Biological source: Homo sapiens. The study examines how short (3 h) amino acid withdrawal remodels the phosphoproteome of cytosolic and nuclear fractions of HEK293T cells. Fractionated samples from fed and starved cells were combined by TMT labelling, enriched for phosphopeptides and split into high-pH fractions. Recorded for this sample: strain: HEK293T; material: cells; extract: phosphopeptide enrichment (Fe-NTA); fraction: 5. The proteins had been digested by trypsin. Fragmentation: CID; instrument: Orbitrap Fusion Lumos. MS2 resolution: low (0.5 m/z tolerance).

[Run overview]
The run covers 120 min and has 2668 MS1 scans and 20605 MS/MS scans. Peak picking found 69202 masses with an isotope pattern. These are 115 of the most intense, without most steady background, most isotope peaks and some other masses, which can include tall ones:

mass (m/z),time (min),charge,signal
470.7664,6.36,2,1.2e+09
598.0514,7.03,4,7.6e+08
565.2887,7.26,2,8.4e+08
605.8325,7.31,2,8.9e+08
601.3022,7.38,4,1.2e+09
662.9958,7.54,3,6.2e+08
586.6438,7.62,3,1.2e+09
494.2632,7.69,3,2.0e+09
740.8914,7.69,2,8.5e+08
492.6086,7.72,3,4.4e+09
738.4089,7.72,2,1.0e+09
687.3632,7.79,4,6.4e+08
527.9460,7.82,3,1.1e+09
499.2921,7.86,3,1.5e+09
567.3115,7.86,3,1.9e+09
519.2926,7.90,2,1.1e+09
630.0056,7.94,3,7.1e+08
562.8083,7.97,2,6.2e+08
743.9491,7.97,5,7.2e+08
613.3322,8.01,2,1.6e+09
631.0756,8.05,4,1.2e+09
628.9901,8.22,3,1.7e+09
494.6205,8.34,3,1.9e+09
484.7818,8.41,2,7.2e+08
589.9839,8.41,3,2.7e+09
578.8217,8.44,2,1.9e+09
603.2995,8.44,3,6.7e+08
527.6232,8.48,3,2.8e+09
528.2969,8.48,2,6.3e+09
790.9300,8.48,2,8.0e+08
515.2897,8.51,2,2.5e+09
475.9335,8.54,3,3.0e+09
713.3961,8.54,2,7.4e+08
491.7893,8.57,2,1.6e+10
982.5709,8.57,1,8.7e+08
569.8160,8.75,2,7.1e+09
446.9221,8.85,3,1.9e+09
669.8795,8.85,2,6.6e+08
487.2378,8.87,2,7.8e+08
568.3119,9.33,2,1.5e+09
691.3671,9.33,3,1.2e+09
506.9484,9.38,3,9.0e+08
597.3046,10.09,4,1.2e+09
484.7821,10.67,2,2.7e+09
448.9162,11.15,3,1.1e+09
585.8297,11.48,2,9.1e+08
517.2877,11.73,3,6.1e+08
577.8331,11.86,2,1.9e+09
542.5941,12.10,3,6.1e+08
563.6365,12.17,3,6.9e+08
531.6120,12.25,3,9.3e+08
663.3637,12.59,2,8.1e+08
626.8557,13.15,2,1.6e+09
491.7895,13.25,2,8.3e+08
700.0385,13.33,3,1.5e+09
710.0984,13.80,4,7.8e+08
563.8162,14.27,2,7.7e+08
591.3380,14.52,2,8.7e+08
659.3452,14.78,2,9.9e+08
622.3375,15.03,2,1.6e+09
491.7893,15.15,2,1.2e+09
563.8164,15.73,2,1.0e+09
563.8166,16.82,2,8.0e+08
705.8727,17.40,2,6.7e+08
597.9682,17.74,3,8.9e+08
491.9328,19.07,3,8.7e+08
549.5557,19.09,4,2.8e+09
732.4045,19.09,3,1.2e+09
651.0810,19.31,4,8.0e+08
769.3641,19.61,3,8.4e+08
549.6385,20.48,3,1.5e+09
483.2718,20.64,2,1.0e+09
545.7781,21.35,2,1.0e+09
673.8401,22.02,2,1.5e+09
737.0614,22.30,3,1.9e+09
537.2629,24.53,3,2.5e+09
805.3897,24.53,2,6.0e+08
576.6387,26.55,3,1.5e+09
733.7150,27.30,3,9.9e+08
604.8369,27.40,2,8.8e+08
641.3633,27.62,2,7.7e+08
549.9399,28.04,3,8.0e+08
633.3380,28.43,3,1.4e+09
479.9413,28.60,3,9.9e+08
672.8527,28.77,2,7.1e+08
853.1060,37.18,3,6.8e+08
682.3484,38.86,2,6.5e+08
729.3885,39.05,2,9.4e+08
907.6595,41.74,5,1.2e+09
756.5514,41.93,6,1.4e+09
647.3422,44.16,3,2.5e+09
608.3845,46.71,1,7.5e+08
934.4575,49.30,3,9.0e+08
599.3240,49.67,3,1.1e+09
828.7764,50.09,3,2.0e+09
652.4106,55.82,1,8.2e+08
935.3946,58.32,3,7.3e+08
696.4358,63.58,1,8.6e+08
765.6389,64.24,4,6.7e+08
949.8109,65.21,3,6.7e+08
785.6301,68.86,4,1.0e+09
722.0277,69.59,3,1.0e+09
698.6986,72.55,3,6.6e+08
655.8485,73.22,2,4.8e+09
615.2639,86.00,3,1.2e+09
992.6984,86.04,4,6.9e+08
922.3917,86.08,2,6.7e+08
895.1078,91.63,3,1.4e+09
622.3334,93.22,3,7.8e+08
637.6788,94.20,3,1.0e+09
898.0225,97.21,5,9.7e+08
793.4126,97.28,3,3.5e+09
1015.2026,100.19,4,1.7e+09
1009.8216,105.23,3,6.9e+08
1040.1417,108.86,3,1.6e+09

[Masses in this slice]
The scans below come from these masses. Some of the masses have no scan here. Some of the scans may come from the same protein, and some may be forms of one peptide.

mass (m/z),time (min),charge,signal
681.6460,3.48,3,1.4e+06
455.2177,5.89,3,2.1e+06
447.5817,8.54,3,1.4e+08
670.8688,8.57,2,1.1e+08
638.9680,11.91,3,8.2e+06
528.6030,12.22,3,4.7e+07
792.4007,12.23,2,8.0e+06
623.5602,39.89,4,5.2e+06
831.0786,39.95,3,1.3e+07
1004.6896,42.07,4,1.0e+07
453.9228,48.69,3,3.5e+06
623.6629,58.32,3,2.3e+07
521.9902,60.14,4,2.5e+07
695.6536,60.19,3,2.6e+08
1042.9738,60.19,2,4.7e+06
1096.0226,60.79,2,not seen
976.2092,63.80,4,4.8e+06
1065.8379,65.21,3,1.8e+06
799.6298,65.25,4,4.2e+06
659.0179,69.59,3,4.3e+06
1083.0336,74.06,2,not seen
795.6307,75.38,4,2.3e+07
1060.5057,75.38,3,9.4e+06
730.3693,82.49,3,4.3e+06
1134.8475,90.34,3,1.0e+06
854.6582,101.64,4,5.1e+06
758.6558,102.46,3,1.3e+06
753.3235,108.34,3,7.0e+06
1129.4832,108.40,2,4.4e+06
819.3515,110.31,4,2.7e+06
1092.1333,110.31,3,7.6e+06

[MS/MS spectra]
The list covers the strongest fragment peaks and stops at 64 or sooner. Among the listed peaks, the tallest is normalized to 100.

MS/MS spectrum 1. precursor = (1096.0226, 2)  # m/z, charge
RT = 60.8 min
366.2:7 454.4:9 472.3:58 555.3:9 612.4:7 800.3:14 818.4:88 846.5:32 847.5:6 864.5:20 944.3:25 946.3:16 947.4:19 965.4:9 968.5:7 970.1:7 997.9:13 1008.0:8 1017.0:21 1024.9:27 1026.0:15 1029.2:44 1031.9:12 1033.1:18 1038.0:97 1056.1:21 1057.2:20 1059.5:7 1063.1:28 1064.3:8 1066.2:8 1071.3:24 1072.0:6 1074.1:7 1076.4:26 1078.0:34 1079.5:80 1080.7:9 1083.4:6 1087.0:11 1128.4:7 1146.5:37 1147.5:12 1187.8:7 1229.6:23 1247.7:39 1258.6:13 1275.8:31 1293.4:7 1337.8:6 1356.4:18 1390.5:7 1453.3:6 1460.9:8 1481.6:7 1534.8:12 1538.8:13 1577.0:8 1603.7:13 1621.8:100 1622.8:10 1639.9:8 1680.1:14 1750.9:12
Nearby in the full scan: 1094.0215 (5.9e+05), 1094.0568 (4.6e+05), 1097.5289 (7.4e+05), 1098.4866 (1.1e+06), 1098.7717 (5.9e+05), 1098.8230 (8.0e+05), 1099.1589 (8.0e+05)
First choice: (tmt)-LSSWDQAETPGHT(ph)PSLR, probability 65% or (tmt)-LSSWDQAETPGHTPS(ph)LR, probability 30%
The doubt is over which residue is modified.
Source protein: Splicing factor 3B subunit 1 (SF3B1, O75533)
Fragment matches for the first candidate: y4-H2O 454.4, y4 472.3, y5-H3PO4 555.3, b5-H2O 800.3, b5 818.4, y8-H3PO4 846.5, y8 944.3, b6 946.3, y9-H3PO4 947.4, y10-H3PO4 1076.4, prec-H2O 2+ 1087.0, b8-H2O 1128.4, b8 1146.5, b9-H2O 1229.6, b9 1247.7, y12-H3PO4 1275.8, y12-NH3 1356.4, y13-H3PO4 1390.5, b12 1538.8, y14-H3PO4 1577.0, b13-H3PO4 1621.8, b13-H3PO4 13C 1622.8, y16-H3PO4 1750.9

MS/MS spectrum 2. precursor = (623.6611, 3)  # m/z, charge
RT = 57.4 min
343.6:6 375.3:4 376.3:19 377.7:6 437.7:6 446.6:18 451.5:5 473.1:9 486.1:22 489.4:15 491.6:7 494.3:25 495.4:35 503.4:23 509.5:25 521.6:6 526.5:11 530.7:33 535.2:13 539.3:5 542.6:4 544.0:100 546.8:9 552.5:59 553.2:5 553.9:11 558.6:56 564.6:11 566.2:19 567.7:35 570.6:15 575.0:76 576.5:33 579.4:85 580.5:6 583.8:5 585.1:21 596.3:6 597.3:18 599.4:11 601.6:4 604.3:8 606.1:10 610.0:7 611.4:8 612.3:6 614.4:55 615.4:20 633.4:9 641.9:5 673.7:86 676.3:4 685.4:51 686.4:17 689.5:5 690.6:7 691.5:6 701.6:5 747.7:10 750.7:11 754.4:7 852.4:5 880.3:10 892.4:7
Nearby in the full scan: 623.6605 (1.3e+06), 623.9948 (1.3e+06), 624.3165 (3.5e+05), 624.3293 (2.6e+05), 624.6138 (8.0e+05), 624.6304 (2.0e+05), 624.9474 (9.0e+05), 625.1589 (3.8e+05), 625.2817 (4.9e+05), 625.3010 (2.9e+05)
First choice: (tmt)-LS(ph)TTPAHS(ph)PVLK(tmt), probability 35% or (tmt)-LSTT(ph)PAHS(ph)PVLK(tmt), probability 35% or (tmt)-LST(ph)TPAHS(ph)PVLK(tmt), probability 25%
The doubt is over which residue is modified.
Source protein: Angiomotin-like protein 1 (AMOTL1, Q8IY63)
Fragment matches for the first candidate: y1 376.3, y6-H3PO4 2+ 446.6, y2 489.4, y6 2+ 495.4, b7 2+ 509.5, y7 2+ or y8-H3PO4 2+ 530.7, b8-H3PO4 2+ 544.0, y8-H2O 2+ or y3-H2O 570.6, y8 2+ 579.4, b3 611.4, b4-H3PO4 614.4, b4-H3PO4 13C 615.4, y4 685.4, y4 13C 686.4, b11 2+ 747.7, b6 880.3

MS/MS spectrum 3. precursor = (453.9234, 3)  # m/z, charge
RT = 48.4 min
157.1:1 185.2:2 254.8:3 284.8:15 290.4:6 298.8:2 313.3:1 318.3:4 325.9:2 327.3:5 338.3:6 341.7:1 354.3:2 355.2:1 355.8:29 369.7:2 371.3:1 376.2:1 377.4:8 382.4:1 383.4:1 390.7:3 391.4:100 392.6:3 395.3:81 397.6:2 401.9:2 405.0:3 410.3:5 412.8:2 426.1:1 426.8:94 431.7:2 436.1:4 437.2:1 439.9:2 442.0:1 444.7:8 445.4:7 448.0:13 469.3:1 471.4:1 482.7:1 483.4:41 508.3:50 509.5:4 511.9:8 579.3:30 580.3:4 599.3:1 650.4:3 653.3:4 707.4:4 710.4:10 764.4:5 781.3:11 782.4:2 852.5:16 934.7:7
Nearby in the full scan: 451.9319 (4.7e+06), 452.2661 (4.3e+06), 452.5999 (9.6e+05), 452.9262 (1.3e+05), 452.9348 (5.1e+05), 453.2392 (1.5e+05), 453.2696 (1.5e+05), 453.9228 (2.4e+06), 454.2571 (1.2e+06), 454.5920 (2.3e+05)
First choice: (tmt)-SLS(-h2o)PGGAALGYR, probability 60% or (tmt)-S(-h2o)LSPGGAALGYR, probability 30%
The doubt is over which residue is modified.
Source protein: RNA-binding protein 15 (RBM15, Q96T37)
Fragment matches for the first candidate: y4 2+ 254.8, y5 2+ 290.4, y6 2+ 325.9, y2 338.3, b6 2+ 355.8, y3-H2O 377.4, b7 2+ 391.4, y3 395.3, b8 2+ 426.8, prec-H2O 3+ 448.0, b9 2+ 483.4, y4 508.3, y4 13C 509.5, b10 2+ 511.9, y5 579.3, y5 13C 580.3, y6 650.4, b5 653.3, y7 707.4, b6 710.4, y8 764.4, b7 781.3, b7 13C 782.4, b8 852.5

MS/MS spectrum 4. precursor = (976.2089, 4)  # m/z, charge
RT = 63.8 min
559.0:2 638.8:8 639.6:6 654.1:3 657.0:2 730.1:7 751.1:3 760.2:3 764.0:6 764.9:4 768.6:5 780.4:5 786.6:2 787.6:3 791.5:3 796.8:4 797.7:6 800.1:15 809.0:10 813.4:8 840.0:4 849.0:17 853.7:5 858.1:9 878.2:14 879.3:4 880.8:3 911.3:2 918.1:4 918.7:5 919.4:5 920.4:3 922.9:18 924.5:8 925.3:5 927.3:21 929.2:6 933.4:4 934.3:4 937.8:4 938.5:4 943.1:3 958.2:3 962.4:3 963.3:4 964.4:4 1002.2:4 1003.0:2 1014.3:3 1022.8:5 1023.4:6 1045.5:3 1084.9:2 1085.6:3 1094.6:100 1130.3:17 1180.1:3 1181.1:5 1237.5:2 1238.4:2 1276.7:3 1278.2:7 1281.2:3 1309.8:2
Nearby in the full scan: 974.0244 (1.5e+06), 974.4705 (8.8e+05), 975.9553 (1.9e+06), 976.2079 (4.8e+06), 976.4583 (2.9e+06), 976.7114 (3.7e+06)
First choice: (tmt)-SHMS(ph)GS(ph)PGPGGSNTAPSTPVIGGSDK(tmt)PGMEEK(tmt) isolated at M+1, probability 25% or (tmt)-S(ph)HMSGS(ph)PGPGGSNTAPSTPVIGGSDK(tmt)PGMEEK(tmt) isolated at M+1, probability 20% or (tmt)-S(ph)HMS(ph)GSPGPGGSNTAPSTPVIGGSDK(tmt)PGMEEK(tmt) isolated at M+1, probability 15% or (tmt)-SHMSGS(ph)PGPGGS(ph)NTAPSTPVIGGSDK(tmt)PGMEEK(tmt) isolated at M+1, probability 15%
The doubt is over which residue is modified.
Source protein: Extended synaptotagmin-2 (ESYT2, A0FGR8), if the peptide is right
Fragment matches for the first candidate: b4-H3PO4 654.1, b15-H3PO4 2+ 809.0, b14-H2O 2+ 813.4, b15 2+ 858.1, b6-H3PO4 878.2, b6-H3PO4 13C 879.3, y6 919.4, y6 13C 920.4, b6-H2O 958.2, y17 2+ 1094.6, b8 1130.3, y19 2+ 1180.1, y7 1276.7

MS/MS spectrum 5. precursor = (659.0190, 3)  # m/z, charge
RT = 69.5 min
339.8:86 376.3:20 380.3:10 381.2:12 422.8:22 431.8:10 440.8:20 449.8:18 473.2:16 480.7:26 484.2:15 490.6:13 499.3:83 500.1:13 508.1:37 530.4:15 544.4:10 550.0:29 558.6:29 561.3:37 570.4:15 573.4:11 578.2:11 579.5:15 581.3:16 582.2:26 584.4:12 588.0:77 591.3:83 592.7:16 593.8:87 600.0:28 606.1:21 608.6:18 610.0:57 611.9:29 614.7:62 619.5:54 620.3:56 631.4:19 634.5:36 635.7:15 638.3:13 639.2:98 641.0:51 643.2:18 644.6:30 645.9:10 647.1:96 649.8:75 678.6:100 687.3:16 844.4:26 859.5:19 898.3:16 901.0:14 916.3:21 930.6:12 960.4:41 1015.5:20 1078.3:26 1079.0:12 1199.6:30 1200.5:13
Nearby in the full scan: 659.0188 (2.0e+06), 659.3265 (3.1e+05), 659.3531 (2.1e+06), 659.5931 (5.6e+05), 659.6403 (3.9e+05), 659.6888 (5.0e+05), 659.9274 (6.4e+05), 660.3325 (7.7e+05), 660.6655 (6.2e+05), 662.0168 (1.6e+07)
First choice: (tmt)-PTGSVGSTVTT(ph)PPPLVR, probability 85%
Fragment matches: y6 2+ 339.8, y8-H3PO4 2+ 431.8, b8-H2O 2+ 449.8, y8 2+ 480.7, y4 484.2, b9-H2O 2+ 499.3, b9 2+ 508.1, y9 2+ 530.4, b10-H2O 2+ 550.0, y5 581.3, b11 2+ 649.8, y6 678.6, y7 859.5, b16 2+ 901.0, b8 916.3, y8 960.4, b9 1015.5, b11-H3PO4 1199.6, b11-H3PO4 13C 1200.5

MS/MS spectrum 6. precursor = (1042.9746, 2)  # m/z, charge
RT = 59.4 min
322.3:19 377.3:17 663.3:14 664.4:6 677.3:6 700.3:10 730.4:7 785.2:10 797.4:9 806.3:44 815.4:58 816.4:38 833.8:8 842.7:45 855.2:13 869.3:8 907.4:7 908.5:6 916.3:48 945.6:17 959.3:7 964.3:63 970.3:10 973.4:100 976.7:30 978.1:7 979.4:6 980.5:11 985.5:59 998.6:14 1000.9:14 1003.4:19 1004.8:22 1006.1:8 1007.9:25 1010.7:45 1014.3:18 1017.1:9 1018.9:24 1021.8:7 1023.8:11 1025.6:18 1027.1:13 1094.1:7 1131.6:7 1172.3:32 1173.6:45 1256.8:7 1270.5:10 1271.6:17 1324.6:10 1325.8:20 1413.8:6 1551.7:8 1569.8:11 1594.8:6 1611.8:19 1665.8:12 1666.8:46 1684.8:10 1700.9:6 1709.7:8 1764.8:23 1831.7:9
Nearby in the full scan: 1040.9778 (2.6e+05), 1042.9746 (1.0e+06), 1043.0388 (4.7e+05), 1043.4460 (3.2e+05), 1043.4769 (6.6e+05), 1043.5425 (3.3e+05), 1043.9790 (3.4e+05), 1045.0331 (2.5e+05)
First choice: (tmt)-FPPEDFRHS(ph)PEDFR, probability 99%
Source protein: RNA-binding protein 12B (RBM12B, Q8IXT5)
Fragment matches: y2 322.3, b1 377.3, y5 663.3, y5 13C 664.4, b4 700.3, b5-H2O or y12-H2O 2+ 797.4, y12 2+ or y13-H3PO4 2+ 806.3, b5 815.4, b5 13C 816.4, b12-H3PO4 2+ 833.8, y13 2+ 855.2, y7-H3PO4 869.3, b13-H3PO4 2+ 907.4, y8-H3PO4 1025.6, y9 1270.5, b9-H3PO4 1324.6, y12-NH3 1594.8, y12 1611.8, b12-H3PO4 1665.8

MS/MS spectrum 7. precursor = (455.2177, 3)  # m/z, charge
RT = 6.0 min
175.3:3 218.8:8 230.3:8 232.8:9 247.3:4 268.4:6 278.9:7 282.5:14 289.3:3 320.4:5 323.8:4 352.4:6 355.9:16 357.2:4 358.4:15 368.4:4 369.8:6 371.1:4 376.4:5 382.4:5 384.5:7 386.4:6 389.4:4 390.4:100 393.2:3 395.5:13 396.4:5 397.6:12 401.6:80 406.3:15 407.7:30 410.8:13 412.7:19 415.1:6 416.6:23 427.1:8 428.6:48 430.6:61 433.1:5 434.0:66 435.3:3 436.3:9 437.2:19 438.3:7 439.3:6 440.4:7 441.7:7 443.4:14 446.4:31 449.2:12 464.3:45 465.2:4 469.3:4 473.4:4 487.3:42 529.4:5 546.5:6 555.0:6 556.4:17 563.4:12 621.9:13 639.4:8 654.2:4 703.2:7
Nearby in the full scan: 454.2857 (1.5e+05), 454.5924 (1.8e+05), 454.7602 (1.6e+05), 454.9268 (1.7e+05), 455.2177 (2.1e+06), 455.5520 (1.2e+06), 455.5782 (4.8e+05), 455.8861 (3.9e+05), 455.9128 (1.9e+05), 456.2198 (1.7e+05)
First choice: (tmt)-PHVM(ox)S(ph)PTNR, probability 99%
Source protein: Arginine-glutamic acid dipeptide repeats protein (RERE, Q9P2R6)
Fragment matches: y1 175.3, b2 2+ 232.8, b3 2+ 282.5, y2 289.3, b4 2+ 355.9, y3 390.4, y6 2+ or y7-H3PO4 2+ 401.6, a2 436.3, b2 464.3, b2 13C 465.2, y4 487.3, b8-H3PO4 2+ 546.5, y5-H3PO4 556.4, b3 563.4, y5 654.2

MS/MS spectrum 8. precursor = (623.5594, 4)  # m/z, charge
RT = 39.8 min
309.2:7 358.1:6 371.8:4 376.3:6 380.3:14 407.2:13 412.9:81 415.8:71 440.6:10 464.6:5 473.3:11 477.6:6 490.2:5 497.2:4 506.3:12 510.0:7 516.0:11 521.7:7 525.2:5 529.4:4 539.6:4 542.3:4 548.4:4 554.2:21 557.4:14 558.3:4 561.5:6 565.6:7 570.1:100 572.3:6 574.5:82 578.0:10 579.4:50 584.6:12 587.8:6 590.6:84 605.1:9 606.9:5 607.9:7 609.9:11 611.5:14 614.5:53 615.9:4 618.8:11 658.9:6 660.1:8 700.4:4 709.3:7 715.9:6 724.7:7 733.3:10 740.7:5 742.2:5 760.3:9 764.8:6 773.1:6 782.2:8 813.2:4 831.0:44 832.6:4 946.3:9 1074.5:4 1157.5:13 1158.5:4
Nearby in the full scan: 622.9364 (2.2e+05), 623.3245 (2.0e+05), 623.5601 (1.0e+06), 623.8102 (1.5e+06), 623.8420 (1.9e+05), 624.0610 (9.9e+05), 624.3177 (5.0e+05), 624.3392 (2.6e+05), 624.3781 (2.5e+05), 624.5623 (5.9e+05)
First choice: (tmt)-WDQTADQT(ph)PGAT(ph)PK(tmt)K(tmt), probability 95%
Source protein: Splicing factor 3B subunit 1 (SF3B1, O75533)
Fragment matches: y7 3+ 412.9, y3 2+ or b1 415.8, y8-H3PO4 3+ 440.6, y8 3+ 473.3, y4 2+ 506.3, y9 3+ 516.0, y10 3+ 554.2, y6 2+ or y7-H3PO4 2+ 570.1, y11 3+ 578.0, b8-H3PO4 2+ 579.4, y7-H2O 2+ 609.9, y12 3+ 611.5, y8 2+ 709.3, y2 733.3, b11 2+ 740.7, b4-H2O 742.2, b4 760.3, b12-H3PO4 2+ or y10-H3PO4 2+ 782.2, b6 946.3, b7 1074.5, b8-H3PO4 1157.5, b8-H3PO4 13C 1158.5

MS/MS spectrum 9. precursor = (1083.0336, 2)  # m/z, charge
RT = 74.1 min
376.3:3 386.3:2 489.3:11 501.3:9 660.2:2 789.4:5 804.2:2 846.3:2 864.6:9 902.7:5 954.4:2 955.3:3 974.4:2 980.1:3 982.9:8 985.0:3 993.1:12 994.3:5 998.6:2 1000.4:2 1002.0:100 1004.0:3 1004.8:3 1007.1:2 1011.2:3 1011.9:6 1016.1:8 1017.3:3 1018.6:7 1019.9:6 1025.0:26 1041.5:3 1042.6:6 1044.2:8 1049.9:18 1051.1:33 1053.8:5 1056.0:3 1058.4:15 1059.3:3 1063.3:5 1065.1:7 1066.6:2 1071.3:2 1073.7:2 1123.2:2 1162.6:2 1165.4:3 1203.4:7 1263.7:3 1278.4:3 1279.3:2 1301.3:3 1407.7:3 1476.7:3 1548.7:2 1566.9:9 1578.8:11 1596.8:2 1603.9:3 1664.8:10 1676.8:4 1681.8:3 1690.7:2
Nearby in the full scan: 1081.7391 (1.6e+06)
First choice: (tmt)-M(ox)SPNETLFLES(ph)TNK(tmt), probability 75% or (tmt)-M(ox)SPNETLFLEST(ph)NK(tmt), probability 15%
The doubt is over which residue is modified.
Source protein: Ras-related GTP-binding protein C (RRAGC, Q9HB90) (or a close relative)
Fragment matches for the first candidate: y1 376.3, y4-H3PO4 660.2, y5-H3PO4 789.4, b5 804.2, y6-H3PO4 902.7, b7 1018.6, y8-H3PO4 1162.6, b8 1165.4, y9-H3PO4 1263.7, b10 1407.7, b11-H3PO4 1476.7, y12-H3PO4 1603.9, y13-H3PO4 1690.7

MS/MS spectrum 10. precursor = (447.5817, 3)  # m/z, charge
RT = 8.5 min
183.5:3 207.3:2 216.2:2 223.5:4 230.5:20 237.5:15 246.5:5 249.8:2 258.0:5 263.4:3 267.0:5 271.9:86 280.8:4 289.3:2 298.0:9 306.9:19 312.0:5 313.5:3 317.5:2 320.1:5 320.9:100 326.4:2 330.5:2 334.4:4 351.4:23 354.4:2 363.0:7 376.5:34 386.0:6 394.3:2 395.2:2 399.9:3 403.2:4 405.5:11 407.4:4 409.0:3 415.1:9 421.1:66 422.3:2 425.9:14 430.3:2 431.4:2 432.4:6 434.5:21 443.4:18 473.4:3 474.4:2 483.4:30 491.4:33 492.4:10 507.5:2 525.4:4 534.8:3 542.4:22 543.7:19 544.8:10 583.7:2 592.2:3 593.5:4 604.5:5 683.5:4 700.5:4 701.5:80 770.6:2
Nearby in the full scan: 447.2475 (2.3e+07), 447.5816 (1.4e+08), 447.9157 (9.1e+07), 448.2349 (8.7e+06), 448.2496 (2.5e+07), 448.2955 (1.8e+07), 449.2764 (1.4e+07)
First choice: (tmt)-SRS(ph)PLDK(tmt), probability 95%
Source protein: RNA-binding protein 15 (RBM15, Q96T37)
Fragment matches: b2 2+ 237.5, b3-H3PO4 2+ 271.9, a1 289.3, b1 317.5, y4 2+ 351.4, y1 376.5, y5-H3PO4 2+ 386.0, prec-H3PO4 3+ 415.1, b5 2+ or y5-H2O 2+ 425.9, b6-H3PO4 2+ 434.5, b6 2+ 483.4, y2 491.4, y2 13C 492.4, b3-H3PO4 542.4, y3 604.5, y4 701.5, y5-H3PO4 770.6

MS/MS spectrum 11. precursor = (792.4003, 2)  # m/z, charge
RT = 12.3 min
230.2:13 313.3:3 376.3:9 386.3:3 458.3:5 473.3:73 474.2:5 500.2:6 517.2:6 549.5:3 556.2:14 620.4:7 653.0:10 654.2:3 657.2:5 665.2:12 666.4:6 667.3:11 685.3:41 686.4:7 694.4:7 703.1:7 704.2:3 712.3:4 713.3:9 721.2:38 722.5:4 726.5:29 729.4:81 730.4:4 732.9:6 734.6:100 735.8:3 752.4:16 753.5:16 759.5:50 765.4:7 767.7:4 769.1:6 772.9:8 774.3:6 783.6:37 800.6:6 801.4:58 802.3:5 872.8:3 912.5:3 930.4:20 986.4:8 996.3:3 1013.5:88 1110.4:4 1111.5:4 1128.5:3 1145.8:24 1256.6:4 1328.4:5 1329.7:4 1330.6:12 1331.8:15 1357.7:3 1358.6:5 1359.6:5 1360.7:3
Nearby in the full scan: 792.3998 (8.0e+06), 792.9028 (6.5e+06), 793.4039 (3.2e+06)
First choice: (tmt)-NRWDET(ph)PK(tmt), probability 99%
Source protein: Splicing factor 3B subunit 1 (SF3B1, O75533)
Fragment matches: y1 376.3, y2 473.3, y2 13C 474.2, b2 500.2, b6 2+ or b7-H3PO4 2+ 556.2, y3 654.2, y4-H3PO4 685.3, b3 686.4, y4-H2O 765.4, prec-H2O 2+ 783.6, y5-H3PO4 800.6, b4 801.4, b4 13C 802.3, b5-H2O 912.5, b5 930.4, b6-H3PO4 1013.5, b6 1111.5

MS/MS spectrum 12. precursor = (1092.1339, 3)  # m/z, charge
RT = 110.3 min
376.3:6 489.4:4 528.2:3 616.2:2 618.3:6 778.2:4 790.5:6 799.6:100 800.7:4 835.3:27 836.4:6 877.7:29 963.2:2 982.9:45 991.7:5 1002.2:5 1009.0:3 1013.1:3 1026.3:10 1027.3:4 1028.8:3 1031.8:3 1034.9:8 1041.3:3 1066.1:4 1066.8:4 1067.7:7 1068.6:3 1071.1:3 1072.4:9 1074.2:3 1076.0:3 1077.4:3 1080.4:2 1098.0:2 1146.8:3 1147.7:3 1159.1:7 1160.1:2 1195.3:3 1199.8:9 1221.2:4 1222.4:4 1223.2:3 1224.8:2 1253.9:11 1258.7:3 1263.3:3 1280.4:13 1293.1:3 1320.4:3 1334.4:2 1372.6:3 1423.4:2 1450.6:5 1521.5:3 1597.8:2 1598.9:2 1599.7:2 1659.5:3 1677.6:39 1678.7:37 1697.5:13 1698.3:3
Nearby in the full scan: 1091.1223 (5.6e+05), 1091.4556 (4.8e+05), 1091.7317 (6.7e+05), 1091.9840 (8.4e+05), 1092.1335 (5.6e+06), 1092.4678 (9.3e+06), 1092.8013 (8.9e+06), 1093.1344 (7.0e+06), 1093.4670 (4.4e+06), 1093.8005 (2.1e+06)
First choice: (ac)-M(ox)EDSMDMDMS(ph)PLRPQNYLFGC(cam)ELK(tmt), probability 30% or (ac)-MEDSM(ox)DMDMS(ph)PLRPQNYLFGC(cam)ELK(tmt), probability 30% or (ac)-MEDSMDM(ox)DMS(ph)PLRPQNYLFGC(cam)ELK(tmt), probability 20% or (ac)-MEDSMDMDM(ox)S(ph)PLRPQNYLFGC(cam)ELK(tmt), probability 5%
The doubt is over which residue is modified.
Source protein: Nucleophosmin (NPM1, P06748)
Fragment matches for the first candidate: y1 376.3, y2 489.4, y3 618.3, b13-H3PO4 2+ 790.5, y11 2+ 799.6, y5 835.3, y5 13C 836.4, y12 2+ 877.7, y14 2+ 982.9, b16 2+ 1009.0, b8 1013.1, b17-H3PO4 2+ 1041.3, y15 2+ 1066.1, b18-H3PO4 2+ 1098.0, b20-H3PO4 2+ 1199.8, y8 1258.7, y19-H3PO4 2+ 1263.3, b21-H3PO4 2+ 1280.4, b12-H3PO4 1423.4, b12 1521.5, y11 1597.8, y11 13C 1598.9, b13 1677.6, b13 13C 1678.7

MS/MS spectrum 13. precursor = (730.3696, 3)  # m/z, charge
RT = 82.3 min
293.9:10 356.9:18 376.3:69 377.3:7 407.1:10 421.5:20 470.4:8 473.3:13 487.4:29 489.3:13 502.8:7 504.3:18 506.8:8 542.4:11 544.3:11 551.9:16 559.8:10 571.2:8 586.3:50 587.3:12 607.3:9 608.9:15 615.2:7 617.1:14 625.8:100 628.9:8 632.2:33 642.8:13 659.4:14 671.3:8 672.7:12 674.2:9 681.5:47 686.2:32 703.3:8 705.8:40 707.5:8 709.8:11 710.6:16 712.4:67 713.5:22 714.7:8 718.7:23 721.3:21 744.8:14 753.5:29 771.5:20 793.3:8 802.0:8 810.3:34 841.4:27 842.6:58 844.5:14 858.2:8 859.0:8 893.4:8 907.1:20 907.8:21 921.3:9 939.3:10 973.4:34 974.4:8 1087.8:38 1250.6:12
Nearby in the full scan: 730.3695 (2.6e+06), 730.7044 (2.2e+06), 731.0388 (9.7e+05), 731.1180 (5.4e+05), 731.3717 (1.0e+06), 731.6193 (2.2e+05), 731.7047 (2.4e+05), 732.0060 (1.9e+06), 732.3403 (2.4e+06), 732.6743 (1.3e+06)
First choice: (tmt)-IVEAEAMNYEGS(ph)PIK(tmt), probability 99%
Source protein: Nucleophosmin (NPM1, P06748)
Fragment matches: y3 2+ 293.9, y5-H3PO4 2+ 356.9, y1 376.3, y6 2+ 470.4, b7 2+ 487.4, y2 489.3, y7-H3PO4 2+ 502.8, b8 2+ 544.3, y7 2+ 551.9, y8-H3PO4 2+ 559.8, y3 586.3, y3 13C 587.3, y8 2+ 608.9, b9-H2O 2+ 617.1, b9 2+ 625.8, b10-H2O 2+ 681.5, y10 2+ or b11-H2O 2+ 709.8, y5-H3PO4 712.4, y5-H3PO4 13C 713.5, b5 771.5, b13-H3PO4 2+ 802.0, y5 or y12 2+ 810.3, b6 842.6, b14 2+ 907.8, y6 939.3, b7 973.4, b7 13C 974.4, b8 1087.8, b9 1250.6

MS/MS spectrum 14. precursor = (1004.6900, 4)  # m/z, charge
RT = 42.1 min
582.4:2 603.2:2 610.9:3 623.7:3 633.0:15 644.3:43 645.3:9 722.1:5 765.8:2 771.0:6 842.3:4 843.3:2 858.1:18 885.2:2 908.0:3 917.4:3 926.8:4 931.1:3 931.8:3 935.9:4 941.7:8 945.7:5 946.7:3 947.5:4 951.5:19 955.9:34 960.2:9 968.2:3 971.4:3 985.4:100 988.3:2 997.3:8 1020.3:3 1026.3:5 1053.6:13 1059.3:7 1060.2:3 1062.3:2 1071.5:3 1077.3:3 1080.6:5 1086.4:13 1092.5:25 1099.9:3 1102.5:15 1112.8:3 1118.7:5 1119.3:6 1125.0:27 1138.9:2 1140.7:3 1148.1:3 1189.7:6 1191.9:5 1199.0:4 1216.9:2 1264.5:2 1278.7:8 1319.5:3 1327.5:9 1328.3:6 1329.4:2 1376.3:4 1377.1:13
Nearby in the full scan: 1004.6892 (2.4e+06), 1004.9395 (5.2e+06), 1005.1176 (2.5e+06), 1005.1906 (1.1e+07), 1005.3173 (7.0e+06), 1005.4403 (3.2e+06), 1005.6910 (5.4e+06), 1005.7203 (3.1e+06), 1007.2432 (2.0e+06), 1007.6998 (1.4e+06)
First choice: (tmt)-IWDPTPSHTPAGAAT(ph)PGRGDT(ph)PGHAT(ph)PGHGGATSSAR, probability 35% or (tmt)-IWDPTPSHTPAGAAT(ph)PGRGDT(ph)PGHATPGHGGATSS(ph)AR, probability 10% or (tmt)-IWDPTPSHTPAGAAT(ph)PGRGDT(ph)PGHATPGHGGATS(ph)SAR, probability 10%
The doubt is over which residue is modified.
Source protein: Splicing factor 3B subunit 1 (SF3B1, O75533), if the peptide is right
Fragment matches for the first candidate: b9 2+ 633.0, b3 644.3, b3 13C 645.3, b5 842.3, b15-H3PO4 2+ 858.1, y19 2+ 947.5, b16 2+ 955.9, y11 997.3, y12-H3PO4 1080.6, y33 3+ or y34-H3PO4 3+ 1092.5, y22 2+ 1102.5, y34 3+ 1125.0, b20 2+ 1148.1, b21-H3PO4 2+ 1189.7

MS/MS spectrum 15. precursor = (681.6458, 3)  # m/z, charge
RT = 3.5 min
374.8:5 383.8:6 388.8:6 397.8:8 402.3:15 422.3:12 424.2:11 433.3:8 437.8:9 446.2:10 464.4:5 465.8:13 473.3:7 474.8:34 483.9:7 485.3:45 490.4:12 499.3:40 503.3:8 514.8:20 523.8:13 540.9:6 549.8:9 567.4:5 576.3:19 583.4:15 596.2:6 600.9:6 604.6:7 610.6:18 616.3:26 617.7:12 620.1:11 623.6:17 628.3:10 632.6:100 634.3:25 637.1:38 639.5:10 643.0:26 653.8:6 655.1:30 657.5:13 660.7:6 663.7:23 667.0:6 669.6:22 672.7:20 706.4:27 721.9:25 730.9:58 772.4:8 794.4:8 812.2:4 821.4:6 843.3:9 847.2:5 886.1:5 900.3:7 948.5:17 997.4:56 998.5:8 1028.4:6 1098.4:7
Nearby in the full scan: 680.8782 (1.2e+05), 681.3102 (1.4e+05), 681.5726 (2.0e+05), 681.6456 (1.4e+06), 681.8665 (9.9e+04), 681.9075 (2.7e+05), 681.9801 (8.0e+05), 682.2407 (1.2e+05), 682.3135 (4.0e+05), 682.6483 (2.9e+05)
First choice: (tmt)-GDT(ph)PGHATPGHGGATSSAR, probability 95%
Source protein: Splicing factor 3B subunit 1 (SF3B1, O75533)
Fragment matches: b6-H3PO4 2+ 388.8, b2 402.3, y9 2+ 422.3, b7-H3PO4 2+ 424.2, b6 2+ 437.8, b12 3+ 465.8, b7 2+ 473.3, b8-H3PO4 2+ 474.8, b3-H3PO4 485.3, y11 2+ 499.3, y5-H2O 503.3, b8 2+ or b9-H3PO4 2+ 523.8, y12-H2O 2+ 540.9, y12 2+ 549.8, b3 583.4, b10 2+ 600.9, b5-H3PO4 639.5, y14 2+ 653.8, b11 2+ 669.6, y8 706.4, y16 2+ 730.9, y17-H3PO4 2+ 772.4, y17 2+ 821.4, y9 843.3, b18-H3PO4 2+ 886.1, y10 900.3, b8-H3PO4 948.5, y11 997.4, y11 13C 998.5, y12 1098.4

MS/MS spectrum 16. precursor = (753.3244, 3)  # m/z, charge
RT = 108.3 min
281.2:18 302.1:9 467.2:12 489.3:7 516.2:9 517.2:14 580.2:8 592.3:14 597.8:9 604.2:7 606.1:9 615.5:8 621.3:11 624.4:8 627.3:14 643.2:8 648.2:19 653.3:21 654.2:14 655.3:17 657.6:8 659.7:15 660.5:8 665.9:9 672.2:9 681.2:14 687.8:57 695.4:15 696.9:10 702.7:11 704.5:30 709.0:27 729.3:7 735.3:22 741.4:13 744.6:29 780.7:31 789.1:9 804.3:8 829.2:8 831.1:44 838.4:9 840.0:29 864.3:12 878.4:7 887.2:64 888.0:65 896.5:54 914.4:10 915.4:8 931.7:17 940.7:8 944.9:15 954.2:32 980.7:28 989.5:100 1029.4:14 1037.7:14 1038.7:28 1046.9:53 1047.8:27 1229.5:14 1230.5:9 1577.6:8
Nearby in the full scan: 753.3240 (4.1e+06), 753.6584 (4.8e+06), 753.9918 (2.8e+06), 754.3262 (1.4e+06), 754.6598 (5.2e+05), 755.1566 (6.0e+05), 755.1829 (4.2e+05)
First choice: (tmt)-MGVMSS(ph)PTENSFTLDADF, probability 85%
Source protein: Ribonucleoside-diphosphate reductase subunit M2 (RRM2, P31350)
Fragment matches: y2 281.2, y4 467.2, a3 489.3, b3 517.2, y5 580.2, b9 2+ 615.5, b4 648.2, b10 2+ 672.2, y6 681.2, b5 735.3, b12-H2O 2+ 780.7, b12 2+ 789.1, b6-H3PO4 804.3, b13-H2O 2+ 831.1, b13 2+ 840.0, b14-H2O 2+ 887.2, b14 2+ 896.5, b15-H2O 2+ 944.9, b15 2+ 954.2, b16-H2O 2+ 980.7, b16 2+ 989.5, y9 1029.4, b17 2+ 1046.9, b9 1229.5, b9 13C 1230.5, b12 1577.6

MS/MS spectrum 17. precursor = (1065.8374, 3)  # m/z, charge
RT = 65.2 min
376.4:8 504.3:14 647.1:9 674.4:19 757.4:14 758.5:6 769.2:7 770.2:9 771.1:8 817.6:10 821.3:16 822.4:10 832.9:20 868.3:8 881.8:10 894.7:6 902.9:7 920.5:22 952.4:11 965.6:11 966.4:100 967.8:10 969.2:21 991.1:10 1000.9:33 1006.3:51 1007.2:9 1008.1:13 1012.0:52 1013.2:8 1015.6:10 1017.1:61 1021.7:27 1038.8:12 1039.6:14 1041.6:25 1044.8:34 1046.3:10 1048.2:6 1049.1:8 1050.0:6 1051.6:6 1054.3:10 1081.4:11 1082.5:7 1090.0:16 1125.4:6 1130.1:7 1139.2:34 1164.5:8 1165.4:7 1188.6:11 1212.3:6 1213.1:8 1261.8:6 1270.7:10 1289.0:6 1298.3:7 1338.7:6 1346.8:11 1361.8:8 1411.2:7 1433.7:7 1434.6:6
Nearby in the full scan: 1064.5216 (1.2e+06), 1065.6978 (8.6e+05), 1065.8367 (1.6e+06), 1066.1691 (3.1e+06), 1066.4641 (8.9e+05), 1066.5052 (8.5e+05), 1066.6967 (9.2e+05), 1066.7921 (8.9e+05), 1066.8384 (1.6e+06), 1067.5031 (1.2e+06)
First choice: (tmt)-LNES(ph)DEQHQENEGTNQLVM(ox)GIQK(tmt), probability 99%
Source protein: Transcription initiation factor TFIID subunit 7 (TAF7, Q15545)
Fragment matches: y1 376.4, y2 504.3, b9-H3PO4 2+ 647.1, y4 674.4, b11 2+ 817.6, y5 821.3, y5 13C 822.4, b12-H3PO4 2+ 832.9, b5 868.3, b12 2+ 881.8, y6 920.5, y15 2+ 967.8, b15-H3PO4 2+ 969.2, y7-H2O 1015.6, b17-H3PO4 2+ 1090.0, b7 1125.4, b18-H3PO4 2+ 1139.2, b19 2+ 1261.8, b21 2+ 1346.8, y11 1433.7, y11 13C 1434.6

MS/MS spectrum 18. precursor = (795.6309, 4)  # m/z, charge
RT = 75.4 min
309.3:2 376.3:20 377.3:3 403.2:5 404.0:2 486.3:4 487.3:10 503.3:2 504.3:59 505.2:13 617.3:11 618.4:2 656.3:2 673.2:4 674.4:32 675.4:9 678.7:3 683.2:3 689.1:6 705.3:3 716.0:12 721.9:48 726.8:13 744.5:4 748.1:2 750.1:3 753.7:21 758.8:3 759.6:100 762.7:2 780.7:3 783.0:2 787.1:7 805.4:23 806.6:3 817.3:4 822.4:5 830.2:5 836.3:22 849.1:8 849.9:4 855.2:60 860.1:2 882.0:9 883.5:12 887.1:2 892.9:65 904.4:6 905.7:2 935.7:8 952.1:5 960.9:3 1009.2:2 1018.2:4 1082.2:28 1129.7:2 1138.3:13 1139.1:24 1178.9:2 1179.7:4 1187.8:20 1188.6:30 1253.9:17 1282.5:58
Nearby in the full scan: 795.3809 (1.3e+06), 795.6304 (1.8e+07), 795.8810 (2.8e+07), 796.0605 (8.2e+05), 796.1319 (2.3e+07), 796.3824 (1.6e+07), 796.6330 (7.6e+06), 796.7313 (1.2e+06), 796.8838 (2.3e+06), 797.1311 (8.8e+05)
Against scan 17, this peptide measures about 16.00 Da lighter. Shared peaks include scan 17's b11 2+, b12 2+, y1, y2 and y4. Moved by the same mass, divided by the ion's charge: scan 17's b19 2+ to 1253.9, y5 to 805.4, y6 to 904.4.
First choice: (tmt)-LNES(ph)DEQHQENEGTNQLVMGIQK(tmt), probability 90% or (tmt)-LNESDEQHQENEGT(ph)NQLVMGIQK(tmt), probability 10%
The doubt is over which residue is modified.
Source protein: Transcription initiation factor TFIID subunit 7 (TAF7, Q15545)
Fragment matches for the first candidate: y3 2+ 309.3, y1 376.3, y1 13C 377.3, y5 2+ 403.2, y2-H2O 486.3, y2-NH3 487.3, y2 504.3, y2 13C 505.2, y3 617.3, y3 13C 618.4, y4 674.4, y4 13C 675.4, y5 805.4, y5 13C 806.6, b11 2+ 817.3, b12 2+ 882.0, y6 904.4, b14 2+ 960.9, b16 2+ 1082.2, b18-H3PO4 2+ 1139.1, b18 2+ 1187.8, b19 2+ 1253.9, b20 2+ 1282.5

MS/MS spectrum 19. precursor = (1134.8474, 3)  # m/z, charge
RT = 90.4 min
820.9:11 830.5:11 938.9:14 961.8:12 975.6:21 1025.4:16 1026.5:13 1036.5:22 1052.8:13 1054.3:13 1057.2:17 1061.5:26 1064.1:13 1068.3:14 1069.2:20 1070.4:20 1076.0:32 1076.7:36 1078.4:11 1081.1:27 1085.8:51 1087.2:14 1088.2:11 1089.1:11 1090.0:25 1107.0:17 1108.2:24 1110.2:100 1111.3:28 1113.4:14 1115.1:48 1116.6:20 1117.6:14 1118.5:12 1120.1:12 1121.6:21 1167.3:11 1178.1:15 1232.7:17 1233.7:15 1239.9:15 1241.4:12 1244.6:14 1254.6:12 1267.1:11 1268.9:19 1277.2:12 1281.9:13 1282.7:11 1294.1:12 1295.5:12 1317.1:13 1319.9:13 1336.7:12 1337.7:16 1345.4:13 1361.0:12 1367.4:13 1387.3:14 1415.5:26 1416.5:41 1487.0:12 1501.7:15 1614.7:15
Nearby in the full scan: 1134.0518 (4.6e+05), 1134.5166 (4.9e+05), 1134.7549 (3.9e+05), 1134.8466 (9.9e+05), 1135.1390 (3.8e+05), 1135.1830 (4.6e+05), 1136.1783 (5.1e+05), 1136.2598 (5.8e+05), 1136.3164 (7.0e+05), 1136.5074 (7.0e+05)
First choice: unassigned

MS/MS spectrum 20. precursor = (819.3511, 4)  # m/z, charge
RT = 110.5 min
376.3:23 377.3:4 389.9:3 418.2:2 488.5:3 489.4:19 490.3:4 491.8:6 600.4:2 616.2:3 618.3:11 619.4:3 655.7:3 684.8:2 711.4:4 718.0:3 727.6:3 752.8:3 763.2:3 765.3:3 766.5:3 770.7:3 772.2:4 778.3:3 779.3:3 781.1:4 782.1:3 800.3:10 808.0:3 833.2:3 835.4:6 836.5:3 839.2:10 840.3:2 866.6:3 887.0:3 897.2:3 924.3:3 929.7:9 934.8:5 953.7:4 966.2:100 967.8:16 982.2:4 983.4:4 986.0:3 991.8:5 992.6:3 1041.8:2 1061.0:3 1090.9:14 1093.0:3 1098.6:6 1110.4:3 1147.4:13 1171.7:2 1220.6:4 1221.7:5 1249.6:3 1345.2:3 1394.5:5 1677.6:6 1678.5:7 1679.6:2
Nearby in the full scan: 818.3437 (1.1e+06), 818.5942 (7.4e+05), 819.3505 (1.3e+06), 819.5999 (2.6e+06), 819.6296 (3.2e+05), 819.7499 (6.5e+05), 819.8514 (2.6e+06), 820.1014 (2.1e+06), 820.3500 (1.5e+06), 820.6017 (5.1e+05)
First choice: (ac)-MEDSMDMDM(ox)S(ph)PLRPQNYLFGC(cam)ELK(tmt), probability 30% or (ac)-MEDSMDM(ox)DMS(ph)PLRPQNYLFGC(cam)ELK(tmt), probability 20% or (ac)-M(ox)EDSMDMDMS(ph)PLRPQNYLFGC(cam)ELK(tmt), probability 20% or (ac)-MEDSM(ox)DMDMS(ph)PLRPQNYLFGC(cam)ELK(tmt), probability 15%
The doubt is over which residue is modified.
Source protein: Nucleophosmin (NPM1, P06748)
Fragment matches for the first candidate: y1 376.3, y1 13C 377.3, y2 489.4, y2 13C 490.3, y6 2+ 491.8, y3-H2O 600.4, y3 618.3, y3 13C 619.4, y5 835.4, y5 13C 836.5, b13 2+ 839.2, b18 2+ 1147.4, b19-H3PO4 2+ 1171.7, b19 2+ 1220.6, b13 1677.6, b13 13C 1678.5

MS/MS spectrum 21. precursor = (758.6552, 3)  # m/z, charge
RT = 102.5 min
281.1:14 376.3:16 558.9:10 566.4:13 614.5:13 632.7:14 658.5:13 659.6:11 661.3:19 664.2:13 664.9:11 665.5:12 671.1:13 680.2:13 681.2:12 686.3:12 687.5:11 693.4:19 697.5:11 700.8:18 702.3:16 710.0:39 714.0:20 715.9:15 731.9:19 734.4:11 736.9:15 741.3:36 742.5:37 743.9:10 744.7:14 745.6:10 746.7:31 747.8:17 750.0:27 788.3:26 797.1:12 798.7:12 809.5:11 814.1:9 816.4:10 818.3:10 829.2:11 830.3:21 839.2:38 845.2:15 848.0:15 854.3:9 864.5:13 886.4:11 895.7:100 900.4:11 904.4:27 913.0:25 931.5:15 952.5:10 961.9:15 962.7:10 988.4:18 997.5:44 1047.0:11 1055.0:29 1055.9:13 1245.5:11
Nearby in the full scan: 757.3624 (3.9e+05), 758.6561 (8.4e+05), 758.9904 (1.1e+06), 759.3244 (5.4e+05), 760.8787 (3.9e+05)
First choice: (tmt)-M(ox)GVMSS(ph)PTENSFTLDADF, probability 30% or (tmt)-MGVM(ox)SS(ph)PTENSFTLDADF, probability 25%
The doubt is over which residue is modified.
Source protein: Ribonucleoside-diphosphate reductase subunit M2 (RRM2, P31350), if the peptide is right
Fragment matches for the first candidate: y2 281.1, b4 664.2, b10 2+ 680.2, b13-H2O 2+ 839.2, b13 2+ 848.0, b14-H2O 2+ 895.7, b6-H2O 900.4, b14 2+ 904.4, b15-H3PO4 2+ 913.0, b15 2+ 961.9, b16 2+ 997.5, b17 2+ 1055.0, b9 1245.5

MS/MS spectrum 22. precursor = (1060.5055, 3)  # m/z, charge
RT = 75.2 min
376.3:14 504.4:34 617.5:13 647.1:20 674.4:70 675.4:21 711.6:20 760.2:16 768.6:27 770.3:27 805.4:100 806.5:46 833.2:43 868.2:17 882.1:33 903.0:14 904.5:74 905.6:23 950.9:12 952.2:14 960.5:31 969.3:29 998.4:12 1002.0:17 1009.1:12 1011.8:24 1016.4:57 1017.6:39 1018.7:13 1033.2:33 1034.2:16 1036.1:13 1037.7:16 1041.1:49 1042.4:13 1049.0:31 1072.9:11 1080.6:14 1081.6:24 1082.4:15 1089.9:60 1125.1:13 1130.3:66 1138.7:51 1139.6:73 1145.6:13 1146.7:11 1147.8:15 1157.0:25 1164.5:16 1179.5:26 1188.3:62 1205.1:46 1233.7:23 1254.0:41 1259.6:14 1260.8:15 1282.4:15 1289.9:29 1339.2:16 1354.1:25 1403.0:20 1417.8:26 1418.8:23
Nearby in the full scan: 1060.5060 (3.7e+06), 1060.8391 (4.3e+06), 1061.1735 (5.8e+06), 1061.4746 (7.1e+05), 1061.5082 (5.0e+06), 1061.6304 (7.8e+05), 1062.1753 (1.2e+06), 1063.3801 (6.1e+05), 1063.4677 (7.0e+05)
The same neutral mass as scan 18, in a different charge state and at about the same time. Shared peaks include that scan's b12 2+, b19 2+, y1, y2, y3, y4, y5 and y6.
First choice: (tmt)-LNES(ph)DEQHQENEGTNQLVMGIQK(tmt), probability 99%
Source protein: Transcription initiation factor TFIID subunit 7 (TAF7, Q15545)
Fragment matches: y1 376.3, y2 504.4, y3 617.5, b9-H3PO4 2+ 647.1, y4 674.4, y4 13C 675.4, b10-H3PO4 2+ 711.6, b5-H3PO4 770.3, y5 805.4, y5 13C 806.5, b5 868.2, b12 2+ 882.1, y6 904.5, y6 13C 905.6, b15-H2O 2+ 1009.1, y7 1017.6, y7 13C 1018.7, b16-H3PO4 2+ 1033.2, b16-H2O 2+ 1072.9, b17 2+ 1138.7, y8 1145.6, y8 13C 1146.7, y18 2+ 1157.0, b8-H3PO4 1164.5, b18 2+ 1188.3, b19 2+ 1254.0, y9 1259.6, y11 1417.8, y11 13C 1418.8

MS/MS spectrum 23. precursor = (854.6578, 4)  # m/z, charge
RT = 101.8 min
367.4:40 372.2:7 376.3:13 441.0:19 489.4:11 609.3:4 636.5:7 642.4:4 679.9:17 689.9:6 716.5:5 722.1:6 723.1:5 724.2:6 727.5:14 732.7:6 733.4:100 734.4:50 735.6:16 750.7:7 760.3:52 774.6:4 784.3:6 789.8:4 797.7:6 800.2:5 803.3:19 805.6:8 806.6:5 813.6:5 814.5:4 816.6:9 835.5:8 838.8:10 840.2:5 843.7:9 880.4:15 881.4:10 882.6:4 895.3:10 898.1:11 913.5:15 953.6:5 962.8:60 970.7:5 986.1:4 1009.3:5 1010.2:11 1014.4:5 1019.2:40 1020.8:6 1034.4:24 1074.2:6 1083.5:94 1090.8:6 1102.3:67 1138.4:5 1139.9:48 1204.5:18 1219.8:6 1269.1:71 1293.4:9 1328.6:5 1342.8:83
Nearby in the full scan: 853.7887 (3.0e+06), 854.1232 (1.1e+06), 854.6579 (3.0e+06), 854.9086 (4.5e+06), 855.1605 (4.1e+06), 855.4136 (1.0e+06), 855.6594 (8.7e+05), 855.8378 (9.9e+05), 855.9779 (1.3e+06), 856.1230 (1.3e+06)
First choice: (tmt)-K(tmt)ELS(ph)EES(ph)EDEELQLEEFPM(ox)LK(tmt), probability 99%
Source protein: DnaJ homolog subfamily C member 2 (DNAJC2, Q99543)
Fragment matches: y4 2+ 367.4, y1 376.3, y5 2+ 441.0, y2 489.4, y3 636.5, b2 716.5, y4 733.4, y4 13C 734.4, b9-H3PO4 2+ 784.3, y5 880.4, y5 13C 881.4, b10 2+ 898.1, b11-H3PO4 2+ 913.5, b11 2+ 962.8, b12-H2O 2+ 1010.2, b12 2+ 1019.2, b13-H3PO4 2+ 1034.4, b13 2+ 1083.5, b14-H3PO4 2+ 1090.8, y7 1138.4, b14 2+ 1139.9, b15 2+ 1204.5, b16-H3PO4 2+ 1219.8, b17-H3PO4 2+ 1293.4

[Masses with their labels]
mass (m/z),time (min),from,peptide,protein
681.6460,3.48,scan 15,(tmt)-GDT(ph)PGHATPGHGGATSSAR,SF3B1
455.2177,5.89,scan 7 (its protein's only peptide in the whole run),(tmt)-PHVM(ox)S(ph)PTNR,RERE (rests on one peptide)
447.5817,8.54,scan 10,(tmt)-SRS(ph)PLDK(tmt),RBM15
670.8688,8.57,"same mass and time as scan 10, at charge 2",(tmt)-SRS(ph)PLDK(tmt),RBM15
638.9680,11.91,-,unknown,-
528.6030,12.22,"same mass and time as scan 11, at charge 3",(tmt)-NRWDET(ph)PK(tmt),SF3B1
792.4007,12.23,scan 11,(tmt)-NRWDET(ph)PK(tmt),SF3B1
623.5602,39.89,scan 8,(tmt)-WDQTADQT(ph)PGAT(ph)PK(tmt)K(tmt),SF3B1
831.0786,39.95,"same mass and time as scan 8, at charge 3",(tmt)-WDQTADQT(ph)PGAT(ph)PK(tmt)K(tmt),SF3B1
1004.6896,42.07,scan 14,(tmt)-IWDPTPSHTPAGAAT(ph)PGRGDT(ph)PGHAT(ph)PGHGGATSSAR (only a guess),"SF3B1, if the peptide is right"
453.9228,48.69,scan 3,(tmt)-SLS(-h2o)PGGAALGYR (site uncertain),RBM15
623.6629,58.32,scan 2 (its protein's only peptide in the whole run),(tmt)-LS(ph)TTPAHS(ph)PVLK(tmt) (site uncertain),AMOTL1 (rests on one peptide)
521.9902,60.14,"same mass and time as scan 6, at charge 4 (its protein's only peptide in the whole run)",(tmt)-FPPEDFRHS(ph)PEDFR,RBM12B (rests on one peptide)
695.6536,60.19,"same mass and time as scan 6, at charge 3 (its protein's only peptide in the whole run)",(tmt)-FPPEDFRHS(ph)PEDFR,RBM12B (rests on one peptide)
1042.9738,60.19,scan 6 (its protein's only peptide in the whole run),(tmt)-FPPEDFRHS(ph)PEDFR,RBM12B (rests on one peptide)
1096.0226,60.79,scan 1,(tmt)-LSSWDQAETPGHT(ph)PSLR (site uncertain),SF3B1
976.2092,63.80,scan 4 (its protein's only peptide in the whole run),(tmt)-SHMS(ph)GS(ph)PGPGGSNTAPSTPVIGGSDK(tmt)PGMEEK(tmt) isolated at M+1 (only a guess),"ESYT2, if the peptide is right (rests on one peptide)"
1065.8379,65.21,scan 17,(tmt)-LNES(ph)DEQHQENEGTNQLVM(ox)GIQK(tmt),TAF7
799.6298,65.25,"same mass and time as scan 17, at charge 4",(tmt)-LNES(ph)DEQHQENEGTNQLVM(ox)GIQK(tmt),TAF7
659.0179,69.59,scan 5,(tmt)-PTGSVGSTVTT(ph)PPPLVR,-
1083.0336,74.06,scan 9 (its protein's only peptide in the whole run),(tmt)-M(ox)SPNETLFLES(ph)TNK(tmt) (site uncertain),RRAGC (or a close relative) (rests on one peptide)
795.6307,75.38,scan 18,(tmt)-LNES(ph)DEQHQENEGTNQLVMGIQK(tmt) (site uncertain),TAF7
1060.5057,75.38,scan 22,(tmt)-LNES(ph)DEQHQENEGTNQLVMGIQK(tmt),TAF7
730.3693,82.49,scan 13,(tmt)-IVEAEAMNYEGS(ph)PIK(tmt),NPM1
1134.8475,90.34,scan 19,unknown,-
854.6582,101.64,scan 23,(tmt)-K(tmt)ELS(ph)EES(ph)EDEELQLEEFPM(ox)LK(tmt),DNAJC2
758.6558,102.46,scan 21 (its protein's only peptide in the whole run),(tmt)-M(ox)GVMSS(ph)PTENSFTLDADF (only a guess),"RRM2, if the peptide is right (rests on one peptide)"
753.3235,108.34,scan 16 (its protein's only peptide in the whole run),(tmt)-MGVMSS(ph)PTENSFTLDADF,RRM2 (rests on one peptide)
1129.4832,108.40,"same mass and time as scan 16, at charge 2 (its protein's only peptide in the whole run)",(tmt)-MGVMSS(ph)PTENSFTLDADF,RRM2 (rests on one peptide)
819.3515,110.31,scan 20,(ac)-MEDSMDMDM(ox)S(ph)PLRPQNYLFGC(cam)ELK(tmt) (site uncertain),NPM1
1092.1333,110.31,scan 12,(ac)-M(ox)EDSMDMDMS(ph)PLRPQNYLFGC(cam)ELK(tmt) (site uncertain),NPM1

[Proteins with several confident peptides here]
- Scans 1, 8, 11 and 15: 4 peptides of Splicing factor 3B subunit 1 (SF3B1, O75533). These scans cover residues 200-231, 271-289 and 291-298 of its 1304 residues. Scan 14 may belong here too.
- Scans 3 and 10: 2 peptides of RNA-binding protein 15 (RBM15, Q96T37). These scans cover residues 257-263 and 292-303 of its 977 residues.
- Scans 12, 13 and 20: 2 peptides of Nucleophosmin (NPM1, P06748). These scans cover residues 1-24 and 59-73 of its 294 residues.